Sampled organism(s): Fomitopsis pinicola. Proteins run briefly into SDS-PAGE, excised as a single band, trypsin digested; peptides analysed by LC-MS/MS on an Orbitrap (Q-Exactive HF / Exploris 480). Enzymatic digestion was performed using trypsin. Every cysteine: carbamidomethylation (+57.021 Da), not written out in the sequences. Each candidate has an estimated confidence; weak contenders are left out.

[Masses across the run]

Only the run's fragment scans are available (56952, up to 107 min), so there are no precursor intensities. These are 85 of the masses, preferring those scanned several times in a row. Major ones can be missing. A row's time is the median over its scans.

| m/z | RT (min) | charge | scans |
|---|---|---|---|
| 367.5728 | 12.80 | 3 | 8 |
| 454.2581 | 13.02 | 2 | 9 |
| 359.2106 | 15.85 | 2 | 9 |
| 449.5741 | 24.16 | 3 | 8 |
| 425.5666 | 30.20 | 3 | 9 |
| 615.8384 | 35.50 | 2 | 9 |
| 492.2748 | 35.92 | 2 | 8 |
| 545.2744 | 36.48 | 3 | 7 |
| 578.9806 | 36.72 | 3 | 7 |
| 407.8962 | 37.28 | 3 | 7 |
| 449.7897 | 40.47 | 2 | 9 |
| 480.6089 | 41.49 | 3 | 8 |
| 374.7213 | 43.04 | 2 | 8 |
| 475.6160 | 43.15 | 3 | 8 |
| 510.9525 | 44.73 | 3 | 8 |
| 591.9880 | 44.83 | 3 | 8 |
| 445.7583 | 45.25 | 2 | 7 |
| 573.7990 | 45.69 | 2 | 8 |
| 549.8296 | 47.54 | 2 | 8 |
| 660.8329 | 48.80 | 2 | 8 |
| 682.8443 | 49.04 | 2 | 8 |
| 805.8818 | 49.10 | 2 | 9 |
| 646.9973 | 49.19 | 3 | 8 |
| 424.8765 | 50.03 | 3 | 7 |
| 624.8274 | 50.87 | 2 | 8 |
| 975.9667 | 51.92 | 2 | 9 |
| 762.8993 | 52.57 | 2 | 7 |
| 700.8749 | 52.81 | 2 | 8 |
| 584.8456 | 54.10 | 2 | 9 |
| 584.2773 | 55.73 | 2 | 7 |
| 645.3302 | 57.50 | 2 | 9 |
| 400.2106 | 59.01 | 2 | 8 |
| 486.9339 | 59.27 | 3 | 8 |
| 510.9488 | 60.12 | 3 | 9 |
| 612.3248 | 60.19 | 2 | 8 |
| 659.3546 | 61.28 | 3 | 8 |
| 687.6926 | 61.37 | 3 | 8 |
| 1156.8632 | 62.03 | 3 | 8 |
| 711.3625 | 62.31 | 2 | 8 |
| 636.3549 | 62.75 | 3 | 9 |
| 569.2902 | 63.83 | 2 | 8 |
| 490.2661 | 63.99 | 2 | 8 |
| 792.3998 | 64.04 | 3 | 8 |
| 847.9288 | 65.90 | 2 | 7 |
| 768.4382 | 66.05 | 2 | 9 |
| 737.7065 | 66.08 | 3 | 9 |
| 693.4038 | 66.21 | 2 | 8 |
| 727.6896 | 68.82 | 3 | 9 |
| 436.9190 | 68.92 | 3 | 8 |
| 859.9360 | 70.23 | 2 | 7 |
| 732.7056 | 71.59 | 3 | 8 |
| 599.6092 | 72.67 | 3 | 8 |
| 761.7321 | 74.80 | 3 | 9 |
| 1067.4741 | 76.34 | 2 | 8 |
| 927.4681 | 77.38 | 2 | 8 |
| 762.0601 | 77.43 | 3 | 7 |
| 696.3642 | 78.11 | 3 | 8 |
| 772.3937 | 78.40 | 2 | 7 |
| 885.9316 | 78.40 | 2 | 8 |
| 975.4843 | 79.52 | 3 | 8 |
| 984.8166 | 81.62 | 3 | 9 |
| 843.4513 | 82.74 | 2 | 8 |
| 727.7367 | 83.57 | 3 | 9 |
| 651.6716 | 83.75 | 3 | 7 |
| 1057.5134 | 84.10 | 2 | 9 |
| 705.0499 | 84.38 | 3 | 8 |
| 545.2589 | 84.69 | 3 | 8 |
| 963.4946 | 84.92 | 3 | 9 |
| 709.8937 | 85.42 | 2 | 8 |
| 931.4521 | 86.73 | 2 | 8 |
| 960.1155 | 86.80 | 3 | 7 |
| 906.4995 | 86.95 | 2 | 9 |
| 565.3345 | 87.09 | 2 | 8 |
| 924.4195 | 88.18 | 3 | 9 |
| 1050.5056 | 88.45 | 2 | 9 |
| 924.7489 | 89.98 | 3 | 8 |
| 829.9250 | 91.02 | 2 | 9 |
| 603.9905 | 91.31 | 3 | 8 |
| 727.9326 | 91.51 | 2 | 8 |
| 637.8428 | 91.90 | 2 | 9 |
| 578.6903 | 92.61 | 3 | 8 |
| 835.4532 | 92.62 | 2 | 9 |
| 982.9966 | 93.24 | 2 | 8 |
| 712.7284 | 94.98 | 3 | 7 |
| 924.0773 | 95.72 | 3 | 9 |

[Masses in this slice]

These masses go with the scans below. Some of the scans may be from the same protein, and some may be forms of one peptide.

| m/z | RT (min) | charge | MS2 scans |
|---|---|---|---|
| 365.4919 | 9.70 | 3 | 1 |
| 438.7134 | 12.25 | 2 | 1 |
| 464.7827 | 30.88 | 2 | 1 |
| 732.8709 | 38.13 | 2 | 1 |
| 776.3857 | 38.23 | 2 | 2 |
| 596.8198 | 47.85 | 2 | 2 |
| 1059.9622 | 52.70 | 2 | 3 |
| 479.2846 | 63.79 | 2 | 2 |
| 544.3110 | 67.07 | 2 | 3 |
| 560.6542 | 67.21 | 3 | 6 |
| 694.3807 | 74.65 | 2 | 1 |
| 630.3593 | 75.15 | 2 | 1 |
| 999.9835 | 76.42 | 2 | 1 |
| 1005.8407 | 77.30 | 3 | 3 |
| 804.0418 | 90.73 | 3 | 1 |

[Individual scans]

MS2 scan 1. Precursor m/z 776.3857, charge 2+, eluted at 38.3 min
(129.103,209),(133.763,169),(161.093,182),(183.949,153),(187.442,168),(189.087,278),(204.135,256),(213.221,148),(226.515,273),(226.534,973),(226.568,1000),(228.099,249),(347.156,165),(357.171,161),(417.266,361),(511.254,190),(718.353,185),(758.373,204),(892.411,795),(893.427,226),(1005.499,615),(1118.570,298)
Interpreted peaks: 129.103 [y(1)-H2O]; 161.093 [a(2)]; 189.087 [b(2)]; 204.135 [y(2)]; 228.099 [b(3)-H2O]; 347.156 [b(4)]; 718.353 [y(6)]; 892.411 [y(8)]; 1005.499 [y(9)]; 1118.570 [y(10)]
Leading candidate: STGTSLISSHTFEGK
Assignment confidence: confident
From: Uncharacterized protein (FOMPIDRAFT_1023367, S8EDJ6, Fomitopsis schrenkii)

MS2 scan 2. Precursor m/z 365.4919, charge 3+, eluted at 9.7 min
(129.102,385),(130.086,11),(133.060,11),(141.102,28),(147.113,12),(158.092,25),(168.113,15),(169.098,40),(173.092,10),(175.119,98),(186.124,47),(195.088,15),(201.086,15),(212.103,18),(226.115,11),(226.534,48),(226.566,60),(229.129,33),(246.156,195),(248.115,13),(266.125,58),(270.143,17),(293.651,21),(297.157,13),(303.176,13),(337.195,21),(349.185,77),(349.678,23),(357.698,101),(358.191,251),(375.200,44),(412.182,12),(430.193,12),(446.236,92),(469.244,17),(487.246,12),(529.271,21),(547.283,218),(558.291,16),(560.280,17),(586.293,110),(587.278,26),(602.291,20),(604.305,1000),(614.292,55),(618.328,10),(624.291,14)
Interpreted peaks: 158.092 [y(1)-NH3]; 175.119 [y(1)]; 303.176 [y(2)]
Leading candidate: HHTDDGEQR
Assignment confidence: probable
From: Uncharacterized protein (FOMPIDRAFT_1050779, S8E7H3, Fomitopsis schrenkii)

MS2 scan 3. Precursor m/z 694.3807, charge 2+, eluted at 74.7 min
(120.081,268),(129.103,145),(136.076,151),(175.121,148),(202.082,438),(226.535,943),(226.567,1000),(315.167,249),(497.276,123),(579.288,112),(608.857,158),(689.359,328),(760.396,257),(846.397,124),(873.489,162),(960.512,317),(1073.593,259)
Interpreted peaks: 175.121 [y(1)]; 202.082 [b(2)]; 315.167 [b(3)]; 497.276 [b(5)-H2O]; 689.359 [y(7)]; 760.396 [y(8)]; 960.512 [y(10)]; 1073.593 [y(11)]
Leading candidate: SNILSLAGITGGER
Assignment confidence: confident
From: Uncharacterized protein (FOMPIDRAFT_1050779, S8E7H3, Fomitopsis schrenkii)

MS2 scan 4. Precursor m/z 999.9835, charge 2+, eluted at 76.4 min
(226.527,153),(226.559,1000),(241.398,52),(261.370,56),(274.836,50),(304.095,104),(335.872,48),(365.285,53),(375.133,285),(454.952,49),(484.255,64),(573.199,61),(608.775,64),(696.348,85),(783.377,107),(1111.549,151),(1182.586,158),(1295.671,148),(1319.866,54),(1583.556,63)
Interpreted peaks: 304.095 [b(2)]; 375.133 [b(3)]; 484.255 [y(4)]; 573.199 [b(5)-H2O]; 696.348 [y(6)]; 783.377 [y(7)]; 1111.549 [y(10)]; 1182.586 [y(11)]; 1295.671 [y(12)]
Leading candidate: (ac)-M(ox)NASELLANTLSPDAHTR
Assignment confidence: probable
From: Importin-95 (DAEQUDRAFT_769338, A0A165LTR8, Daedalea quercina)

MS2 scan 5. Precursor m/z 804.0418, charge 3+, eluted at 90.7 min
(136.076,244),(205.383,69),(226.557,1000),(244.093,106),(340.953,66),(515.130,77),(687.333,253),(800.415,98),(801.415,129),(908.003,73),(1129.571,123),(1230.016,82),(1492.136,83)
Interpreted peaks: 136.076 [Imm-Y]; 244.093 [b(2)]; 687.333 [y(6)]; 800.415 [y(7)]; 1129.571 [y(10)]
Leading candidate: QDYGSADLGTCLESLIGGNHFR
Assignment confidence: possible
From: Uncharacterized protein (FOMPIDRAFT_1024023, S8E984, Fomitopsis schrenkii), if the peptide is right

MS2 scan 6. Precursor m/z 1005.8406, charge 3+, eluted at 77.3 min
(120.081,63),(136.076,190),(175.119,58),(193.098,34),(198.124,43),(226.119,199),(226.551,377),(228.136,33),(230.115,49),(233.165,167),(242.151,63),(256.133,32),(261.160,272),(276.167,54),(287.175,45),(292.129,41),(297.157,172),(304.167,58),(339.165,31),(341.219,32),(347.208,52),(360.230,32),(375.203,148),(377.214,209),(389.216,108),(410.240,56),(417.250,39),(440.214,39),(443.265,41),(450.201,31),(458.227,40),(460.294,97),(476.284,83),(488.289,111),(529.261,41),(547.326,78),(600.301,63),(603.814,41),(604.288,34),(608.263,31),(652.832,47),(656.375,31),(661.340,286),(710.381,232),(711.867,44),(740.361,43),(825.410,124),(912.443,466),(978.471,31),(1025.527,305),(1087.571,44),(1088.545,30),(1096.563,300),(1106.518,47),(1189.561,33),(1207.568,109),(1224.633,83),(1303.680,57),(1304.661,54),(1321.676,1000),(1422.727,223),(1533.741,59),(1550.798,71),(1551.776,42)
Interpreted peaks: 120.081 [Imm-F]; 136.076 [Imm-Y]; 175.119 [y(1)]; 198.124 [internal PQ-CO]; 226.119 [internal PQ]; 228.136 [internal VGA]; 230.115 [internal QT]; 233.165 [a(2)]; 261.160 [b(2)]; 276.167 [y(2)]; 292.129 [internal YQ]; 297.157 [internal PQA]; 304.167 [internal FVG]; 360.230 [b(3)]; 375.203 [internal FVGA]; 377.214 [y(3)]; 410.240 [internal PQAL]; 417.250 [b(4)]; 450.201 [internal TGYQ]; 458.227 [internal PASTT]; 460.294 [a(5)]; 476.284 [y(4)]; 488.289 [b(5)]; 529.261 [internal PASTTA]; 547.326 [y(5)]; 603.814 [y(11)-H2O^2]; 652.832 [y(12)-NH3^2]; 656.375 [b(7)]; 661.340 [y(12)^2]; 710.381 [y(6)]; 711.867 [y(13)^2]; 825.410 [y(7)]; 912.443 [y(8)]; 1025.527 [y(9)]; 1087.571 [b(12)]; 1096.563 [y(10)]; 1207.568 [y(24)-NH3^2]; 1224.633 [y(11)]; 1303.680 [y(12)-H2O]; 1304.661 [y(12)-NH3]; 1321.676 [y(12)]; 1422.727 [y(13)]; 1533.741 [y(14)-NH3]; 1550.798 [y(14)]
Leading candidate: IFVGAPASTTAAGTGYQTPQALSDYAVTTR
Assignment confidence: confident
From: chitinase (FOMPIDRAFT_97135, S8E6T2, Fomitopsis schrenkii)

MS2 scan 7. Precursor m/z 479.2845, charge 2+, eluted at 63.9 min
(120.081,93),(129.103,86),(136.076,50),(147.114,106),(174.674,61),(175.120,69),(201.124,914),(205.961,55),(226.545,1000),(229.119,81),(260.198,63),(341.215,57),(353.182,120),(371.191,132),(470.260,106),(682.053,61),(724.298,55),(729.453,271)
Interpreted peaks: 129.103 [y(1)-H2O]; 147.114 [y(1)]; 201.124 [a(2)]; 229.119 [b(2)]; 260.198 [y(2)]; 470.260 [b(5)]; 729.453 [y(7)]
Leading candidate: EVGALLDLK
Assignment confidence: likely
Runners-up: DIELQVLK (unlikely)
From: Uncharacterized protein (FOMPIDRAFT_1024649, S8F9P2, Fomitopsis schrenkii), if the peptide is right

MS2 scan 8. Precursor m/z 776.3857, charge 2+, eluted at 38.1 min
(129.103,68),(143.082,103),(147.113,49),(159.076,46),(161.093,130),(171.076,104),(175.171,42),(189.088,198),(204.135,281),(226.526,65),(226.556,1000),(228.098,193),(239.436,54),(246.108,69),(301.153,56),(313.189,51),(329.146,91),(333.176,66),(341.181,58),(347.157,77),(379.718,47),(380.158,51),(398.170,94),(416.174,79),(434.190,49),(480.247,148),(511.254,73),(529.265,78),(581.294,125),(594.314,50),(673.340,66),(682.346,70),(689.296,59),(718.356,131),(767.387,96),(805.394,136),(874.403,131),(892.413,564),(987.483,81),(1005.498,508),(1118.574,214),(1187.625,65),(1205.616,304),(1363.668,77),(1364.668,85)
Same precursor as scan 1 and at about the same time. Shared peaks include scan 1's b(2), b(4), y(2), y(6), y(8), y(9) and y(10).
Interpreted peaks: 129.103 [y(1)-H2O]; 147.113 [y(1)]; 159.076 [internal TG]; 161.093 [a(2)]; 171.076 [b(2)-H2O]; 189.088 [b(2)]; 204.135 [y(2)]; 228.098 [b(3)-H2O]; 246.108 [b(3)]; 329.146 [b(4)-H2O]; 333.176 [y(3)]; 347.157 [b(4)]; 416.174 [b(5)-H2O]; 434.190 [b(5)]; 480.247 [y(4)]; 529.265 [b(6)-H2O]; 581.294 [y(5)]; 594.314 [y(11)-H2O^2]; 673.340 [y(13)-H2O^2]; 682.346 [y(13)^2]; 718.356 [y(6)]; 767.387 [prec-H2O^2]; 805.394 [y(7)]; 874.403 [y(8)-H2O]; 892.413 [y(8)]; 987.483 [y(9)-H2O]; 1005.498 [y(9)]; 1118.574 [y(10)]; 1187.625 [y(11)-H2O]; 1205.616 [y(11)]; 1363.668 [y(13)]; 1364.668 [y(13)+i]
Leading candidate: STGTSLISSHTFEGK
Assignment confidence: confident
From: Uncharacterized protein (FOMPIDRAFT_1023367, S8EDJ6, Fomitopsis schrenkii)

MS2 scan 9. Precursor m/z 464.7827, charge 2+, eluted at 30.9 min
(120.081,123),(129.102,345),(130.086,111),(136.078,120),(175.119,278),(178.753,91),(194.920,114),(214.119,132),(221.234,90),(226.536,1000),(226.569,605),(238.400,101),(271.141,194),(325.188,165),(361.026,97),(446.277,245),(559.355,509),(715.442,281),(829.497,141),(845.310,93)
Interpreted peaks: 175.119 [y(1)]; 214.119 [b(2)]; 271.141 [b(3)]; 446.277 [y(4)]; 559.355 [y(5)]; 715.442 [y(7)]; 829.497 [y(8)]
Leading candidate: VNGVLAVTR
Assignment confidence: confident
From: PPM-type phosphatase domain-containing protein (FOMPIDRAFT_1034576, S8G3P4, Fomitopsis schrenkii)

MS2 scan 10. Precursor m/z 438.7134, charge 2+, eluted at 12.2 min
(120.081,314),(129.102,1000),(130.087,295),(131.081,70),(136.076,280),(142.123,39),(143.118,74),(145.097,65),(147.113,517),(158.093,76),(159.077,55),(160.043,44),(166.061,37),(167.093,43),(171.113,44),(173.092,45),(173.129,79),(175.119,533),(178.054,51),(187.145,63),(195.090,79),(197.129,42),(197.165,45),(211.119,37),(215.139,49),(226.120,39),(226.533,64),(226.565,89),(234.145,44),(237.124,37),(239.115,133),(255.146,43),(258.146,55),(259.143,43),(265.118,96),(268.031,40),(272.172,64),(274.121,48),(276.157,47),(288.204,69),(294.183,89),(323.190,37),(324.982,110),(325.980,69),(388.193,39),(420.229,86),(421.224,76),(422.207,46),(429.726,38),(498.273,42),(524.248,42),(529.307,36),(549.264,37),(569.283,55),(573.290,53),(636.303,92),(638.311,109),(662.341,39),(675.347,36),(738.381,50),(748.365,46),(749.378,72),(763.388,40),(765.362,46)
Interpreted peaks: 120.081 [Imm-F]; 129.102 [y(1)-H2O]; 130.087 [y(1)-NH3]; 147.113 [y(1)]; 211.119 [a(2)]; 237.124 [y(5)-H2O^2]; 239.115 [b(2)]; 388.193 [y(7)^2]; 638.311 [y(6)]
Leading candidate: THFTGADK
Assignment confidence: unlikely
From: chitinase (FOMPIDRAFT_97135, S8E6T2, Fomitopsis schrenkii), if the peptide is right

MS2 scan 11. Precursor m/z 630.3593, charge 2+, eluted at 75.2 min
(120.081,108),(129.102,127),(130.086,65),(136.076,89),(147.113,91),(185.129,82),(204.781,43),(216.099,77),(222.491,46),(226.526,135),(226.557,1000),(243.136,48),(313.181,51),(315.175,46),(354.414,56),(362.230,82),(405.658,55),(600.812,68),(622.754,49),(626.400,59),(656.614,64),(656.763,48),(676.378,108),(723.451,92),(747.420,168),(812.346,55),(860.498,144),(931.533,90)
Interpreted peaks: 120.081 [Imm-F]; 216.099 [b(3)]; 676.378 [y(6)]; 747.420 [y(7)]; 860.498 [y(8)]; 931.533 [y(9)]
Leading candidate: GGTLALAFSPIGR
Assignment confidence: probable
From: Uncharacterized protein (FOMPIDRAFT_1050779, S8E7H3, Fomitopsis schrenkii)

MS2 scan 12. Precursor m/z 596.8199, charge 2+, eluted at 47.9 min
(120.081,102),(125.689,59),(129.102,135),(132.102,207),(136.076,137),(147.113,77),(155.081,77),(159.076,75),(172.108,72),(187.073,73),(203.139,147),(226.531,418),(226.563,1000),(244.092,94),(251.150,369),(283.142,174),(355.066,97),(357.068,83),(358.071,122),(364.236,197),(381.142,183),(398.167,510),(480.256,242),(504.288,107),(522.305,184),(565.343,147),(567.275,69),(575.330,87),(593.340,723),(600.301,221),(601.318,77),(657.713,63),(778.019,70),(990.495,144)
Interpreted peaks: 132.102 [y(1)]; 203.139 [y(2)]; 251.150 [b(2)]; 283.142 [internal PGQ]; 364.236 [b(3)]; 398.167 [internal PGQD]; 504.288 [b(5)-H2O]; 522.305 [b(5)]; 565.343 [a(6)]; 575.330 [b(6)-H2O]; 593.340 [b(6)]; 600.301 [y(6)]; 990.495 [b(10)]
Leading candidate: IHISAAPGQDAL
Assignment confidence: confident
From: Uncharacterized protein (FOMPIDRAFT_1023367, S8EDJ6, Fomitopsis schrenkii)

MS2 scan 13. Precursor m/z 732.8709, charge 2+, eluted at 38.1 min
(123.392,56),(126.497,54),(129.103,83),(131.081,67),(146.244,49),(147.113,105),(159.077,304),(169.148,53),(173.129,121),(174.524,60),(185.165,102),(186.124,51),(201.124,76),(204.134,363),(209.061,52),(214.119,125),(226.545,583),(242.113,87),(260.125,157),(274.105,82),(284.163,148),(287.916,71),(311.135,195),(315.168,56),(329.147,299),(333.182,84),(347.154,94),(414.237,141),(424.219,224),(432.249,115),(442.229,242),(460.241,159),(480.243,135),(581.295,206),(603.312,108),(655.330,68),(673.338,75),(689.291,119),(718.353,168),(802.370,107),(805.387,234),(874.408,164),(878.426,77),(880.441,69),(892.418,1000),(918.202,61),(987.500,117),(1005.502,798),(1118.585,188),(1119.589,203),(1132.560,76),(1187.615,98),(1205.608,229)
Compared with scan 1, this peptide measures about 87.03 Da lighter. Recurring here: scan 1's y(2), y(6), y(8), y(9) and y(10). Moved by the same mass: that scan's b(4) to 260.125 (b(3) here).
Interpreted peaks: 129.103 [y(1)-H2O]; 131.081 [a(2)]; 147.113 [y(1)]; 159.077 [b(2)]; 173.129 [internal SL-CO]; 186.124 [y(2)-H2O]; 201.124 [internal SL]; 204.134 [y(2)]; 242.113 [b(3)-H2O]; 260.125 [b(3)]; 315.168 [y(3)-H2O]; 329.147 [b(4)-H2O]; 333.182 [y(3)]; 347.154 [b(4)]; 432.249 [a(5)]; 442.229 [b(5)-H2O]; 460.241 [b(5)]; 480.243 [y(4)]; 581.295 [y(5)]; 603.312 [y(11)^2]; 673.338 [y(13)-H2O^2]; 718.353 [y(6)]; 805.387 [y(7)]; 874.408 [y(8)-H2O]; 892.418 [y(8)]; 987.500 [y(9)-H2O]; 1005.502 [y(9)]; 1118.585 [y(10)]; 1119.589 [y(10)+i]; 1132.560 [b(11)]; 1187.615 [y(11)-H2O]; 1205.608 [y(11)]
Leading candidate: TGTSLISSHTFEGK
Assignment confidence: confident
From: Uncharacterized protein (FOMPIDRAFT_1023367, S8EDJ6, Fomitopsis schrenkii)

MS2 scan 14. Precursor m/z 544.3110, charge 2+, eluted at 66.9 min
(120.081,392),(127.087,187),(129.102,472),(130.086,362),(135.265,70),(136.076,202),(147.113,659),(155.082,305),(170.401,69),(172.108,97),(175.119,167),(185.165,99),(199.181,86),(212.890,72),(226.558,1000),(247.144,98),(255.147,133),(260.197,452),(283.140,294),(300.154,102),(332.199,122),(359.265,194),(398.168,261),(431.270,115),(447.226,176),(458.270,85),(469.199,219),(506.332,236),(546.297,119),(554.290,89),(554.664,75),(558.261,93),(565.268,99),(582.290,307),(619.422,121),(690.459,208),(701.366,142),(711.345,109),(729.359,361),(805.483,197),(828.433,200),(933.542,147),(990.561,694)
Interpreted peaks: 120.081 [Imm-F]; 127.087 [a(2)]; 129.102 [y(1)-H2O]; 130.086 [y(1)-NH3]; 147.113 [y(1)]; 155.082 [b(2)]; 247.144 [internal FV]; 255.147 [a(3)]; 260.197 [y(2)]; 283.140 [b(3)]; 300.154 [internal DAL]; 332.199 [internal ALF]; 359.265 [y(3)]; 398.168 [b(4)]; 447.226 [internal DALF]; 458.270 [y(8)-H2O^2]; 469.199 [b(5)]; 506.332 [y(4)]; 565.268 [b(6)-NH3]; 582.290 [b(6)]; 619.422 [y(5)]; 690.459 [y(6)]; 701.366 [a(7)]; 711.345 [b(7)-H2O]; 729.359 [b(7)]; 805.483 [y(7)]; 828.433 [b(8)]; 933.542 [y(8)]; 990.561 [y(9)]
Leading candidate: PGQDALFVIK
Assignment confidence: confident
From: Uncharacterized protein (FOMPIDRAFT_1023367, S8EDJ6, Fomitopsis schrenkii)

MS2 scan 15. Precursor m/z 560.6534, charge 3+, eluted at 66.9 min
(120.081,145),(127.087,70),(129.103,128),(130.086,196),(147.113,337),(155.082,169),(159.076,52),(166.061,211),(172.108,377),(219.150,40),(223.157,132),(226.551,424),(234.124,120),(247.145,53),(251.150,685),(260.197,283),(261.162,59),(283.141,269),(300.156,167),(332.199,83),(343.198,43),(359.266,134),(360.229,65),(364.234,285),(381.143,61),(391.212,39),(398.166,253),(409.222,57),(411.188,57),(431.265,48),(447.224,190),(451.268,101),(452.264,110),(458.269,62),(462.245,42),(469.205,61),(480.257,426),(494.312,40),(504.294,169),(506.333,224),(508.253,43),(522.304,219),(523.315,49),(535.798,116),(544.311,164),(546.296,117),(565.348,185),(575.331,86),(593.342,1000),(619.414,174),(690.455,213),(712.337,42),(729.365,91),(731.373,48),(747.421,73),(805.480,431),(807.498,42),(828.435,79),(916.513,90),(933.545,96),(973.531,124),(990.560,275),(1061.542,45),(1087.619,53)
Relative to scan 12, this peptide measures about 487.31 Da heavier. Recurring here: that scan's b(2), b(3), b(5) and b(6). Shifted by that mass: that scan's y(1) to 619.414 (y(5) here), y(2) to 690.455 (y(6) here), y(6) to 1087.619 (y(10) here).
Interpreted peaks: 120.081 [Imm-F]; 127.087 [internal PG-CO]; 129.103 [y(1)-H2O]; 130.086 [y(1)-NH3]; 147.113 [y(1)]; 155.082 [internal PG]; 159.076 [internal SA]; 219.150 [internal FV-CO]; 223.157 [a(2)]; 247.145 [internal FV]; 251.150 [b(2)]; 260.197 [y(2)]; 261.162 [internal LF]; 283.141 [internal PGQ]; 300.156 [internal DAL]; 332.199 [internal ALF]; 343.198 [internal ISAA]; 359.266 [y(3)]; 360.229 [internal LFV]; 364.234 [b(3)]; 398.166 [internal PGQD]; 409.222 [internal HISA]; 431.265 [internal ALFV]; 447.224 [internal DALF]; 451.268 [b(4)]; 458.269 [y(8)-H2O^2]; 469.205 [internal PGQDA]; 494.312 [a(5)]; 504.294 [b(5)-H2O]; 506.333 [y(4)]; 522.304 [b(5)]; 535.798 [y(10)-NH3^2]; 544.311 [y(10)^2]; 565.348 [a(6)]; 575.331 [b(6)-H2O]; 593.342 [b(6)]; 619.414 [y(5)]; 690.455 [y(6)]; 747.421 [b(8)]; 805.480 [y(7)]; 916.513 [y(8)-NH3]; 933.545 [y(8)]; 973.531 [y(9)-NH3]; 990.560 [y(9)]; 1061.542 [b(11)]; 1087.619 [y(10)]
Leading candidate: IHISAAPGQDALFVIK
Assignment confidence: confident
From: Uncharacterized protein (FOMPIDRAFT_1023367, S8EDJ6, Fomitopsis schrenkii)

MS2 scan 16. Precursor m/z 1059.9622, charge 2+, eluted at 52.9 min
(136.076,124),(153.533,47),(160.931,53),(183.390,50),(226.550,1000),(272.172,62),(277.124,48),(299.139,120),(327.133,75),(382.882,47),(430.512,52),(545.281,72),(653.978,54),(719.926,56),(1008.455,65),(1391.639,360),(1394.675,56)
Interpreted peaks: 136.076 [Imm-Y]; 272.172 [y(2)]; 299.139 [a(2)]; 327.133 [b(2)]; 545.281 [y(4)]; 1008.455 [y(8)]; 1391.639 [y(12)]
Leading candidate: YYASDQPTANYQGDWSPR
Assignment confidence: probable
From: chitinase (FOMPIDRAFT_97135, S8E6T2, Fomitopsis schrenkii)

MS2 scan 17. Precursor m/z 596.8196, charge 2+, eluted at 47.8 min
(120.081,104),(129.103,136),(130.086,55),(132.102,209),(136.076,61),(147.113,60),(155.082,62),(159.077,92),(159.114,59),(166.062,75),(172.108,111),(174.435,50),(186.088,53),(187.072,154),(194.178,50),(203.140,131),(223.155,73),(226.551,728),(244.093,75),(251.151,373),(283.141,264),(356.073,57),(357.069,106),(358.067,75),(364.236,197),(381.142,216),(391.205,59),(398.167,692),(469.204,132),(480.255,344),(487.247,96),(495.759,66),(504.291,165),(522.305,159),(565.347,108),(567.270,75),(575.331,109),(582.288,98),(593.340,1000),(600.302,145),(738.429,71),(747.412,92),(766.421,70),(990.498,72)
The same precursor as scan 12 and at about the same time. Shared peaks include that scan's b(2), b(3), b(5), b(6), b(10), y(1), y(2) and y(6).
Interpreted peaks: 132.102 [y(1)]; 155.082 [internal PG]; 159.077 [internal SA]; 186.088 [internal GQ]; 187.072 [internal DA]; 203.140 [y(2)]; 223.155 [a(2)]; 244.093 [internal QD]; 251.151 [b(2)]; 283.141 [internal PGQ]; 364.236 [b(3)]; 398.167 [internal PGQD]; 469.204 [internal PGQDA]; 487.247 [b(10)-NH3^2]; 495.759 [b(10)^2]; 504.291 [b(5)-H2O]; 522.305 [b(5)]; 565.347 [a(6)]; 575.331 [b(6)-H2O]; 582.288 [y(6)-H2O]; 593.340 [b(6)]; 600.302 [y(6)]; 747.412 [b(8)]; 990.498 [b(10)]
Leading candidate: IHISAAPGQDAL
Assignment confidence: confident
From: Uncharacterized protein (FOMPIDRAFT_1023367, S8EDJ6, Fomitopsis schrenkii)

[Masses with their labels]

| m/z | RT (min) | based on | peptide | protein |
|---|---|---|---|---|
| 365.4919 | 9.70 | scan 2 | HHTDDGEQR | Uncharacterized protein (S8E7H3) |
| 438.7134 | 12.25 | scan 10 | THFTGADK (only a guess) | chitinase (S8E6T2), if the peptide is right |
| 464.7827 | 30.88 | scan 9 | VNGVLAVTR | PPM-type phosphatase domain-containing protein (S8G3P4) |
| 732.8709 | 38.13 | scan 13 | TGTSLISSHTFEGK | Uncharacterized protein (S8EDJ6) |
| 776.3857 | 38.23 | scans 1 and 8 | STGTSLISSHTFEGK | Uncharacterized protein (S8EDJ6) |
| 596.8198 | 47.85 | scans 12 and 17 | IHISAAPGQDAL | Uncharacterized protein (S8EDJ6) |
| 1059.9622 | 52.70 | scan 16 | YYASDQPTANYQGDWSPR | chitinase (S8E6T2) |
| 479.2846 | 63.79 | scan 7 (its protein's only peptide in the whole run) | EVGALLDLK (uncertain) | Uncharacterized protein (S8F9P2), if the peptide is right (rests on one peptide) |
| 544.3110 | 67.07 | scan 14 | PGQDALFVIK | Uncharacterized protein (S8EDJ6) |
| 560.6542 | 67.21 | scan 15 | IHISAAPGQDALFVIK | Uncharacterized protein (S8EDJ6) |
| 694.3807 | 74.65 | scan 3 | SNILSLAGITGGER | Uncharacterized protein (S8E7H3) |
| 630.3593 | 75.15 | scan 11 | GGTLALAFSPIGR | Uncharacterized protein (S8E7H3) |
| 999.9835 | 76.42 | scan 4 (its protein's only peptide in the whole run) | (ac)-M(ox)NASELLANTLSPDAHTR | Importin-95 (A0A165LTR8) (rests on one peptide) |
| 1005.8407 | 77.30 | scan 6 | IFVGAPASTTAAGTGYQTPQALSDYAVTTR | chitinase (S8E6T2) |
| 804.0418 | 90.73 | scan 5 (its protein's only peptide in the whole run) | QDYGSADLGTCLESLIGGNHFR (uncertain) | Uncharacterized protein (S8E984), if the peptide is right (rests on one peptide) |

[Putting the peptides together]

- Scans 1, 8, 12, 13, 14, 15 and 17: 5 peptides of Uncharacterized protein (FOMPIDRAFT_1023367, S8EDJ6, Fomitopsis schrenkii). These scans cover residues 143-157 and 164-179 of its 186 residues.
- Scans 2, 3 and 11: 3 peptides of Uncharacterized protein (FOMPIDRAFT_1050779, S8E7H3, Fomitopsis schrenkii). These scans cover residues 268-276, 489-502 and 504-516 of its 834 residues.
- Scans 6 and 16: 2 peptides of chitinase (FOMPIDRAFT_97135, S8E6T2, Fomitopsis schrenkii). These scans cover residues 272-301 and 373-390 of its 493 residues. Scan 10 may belong here too.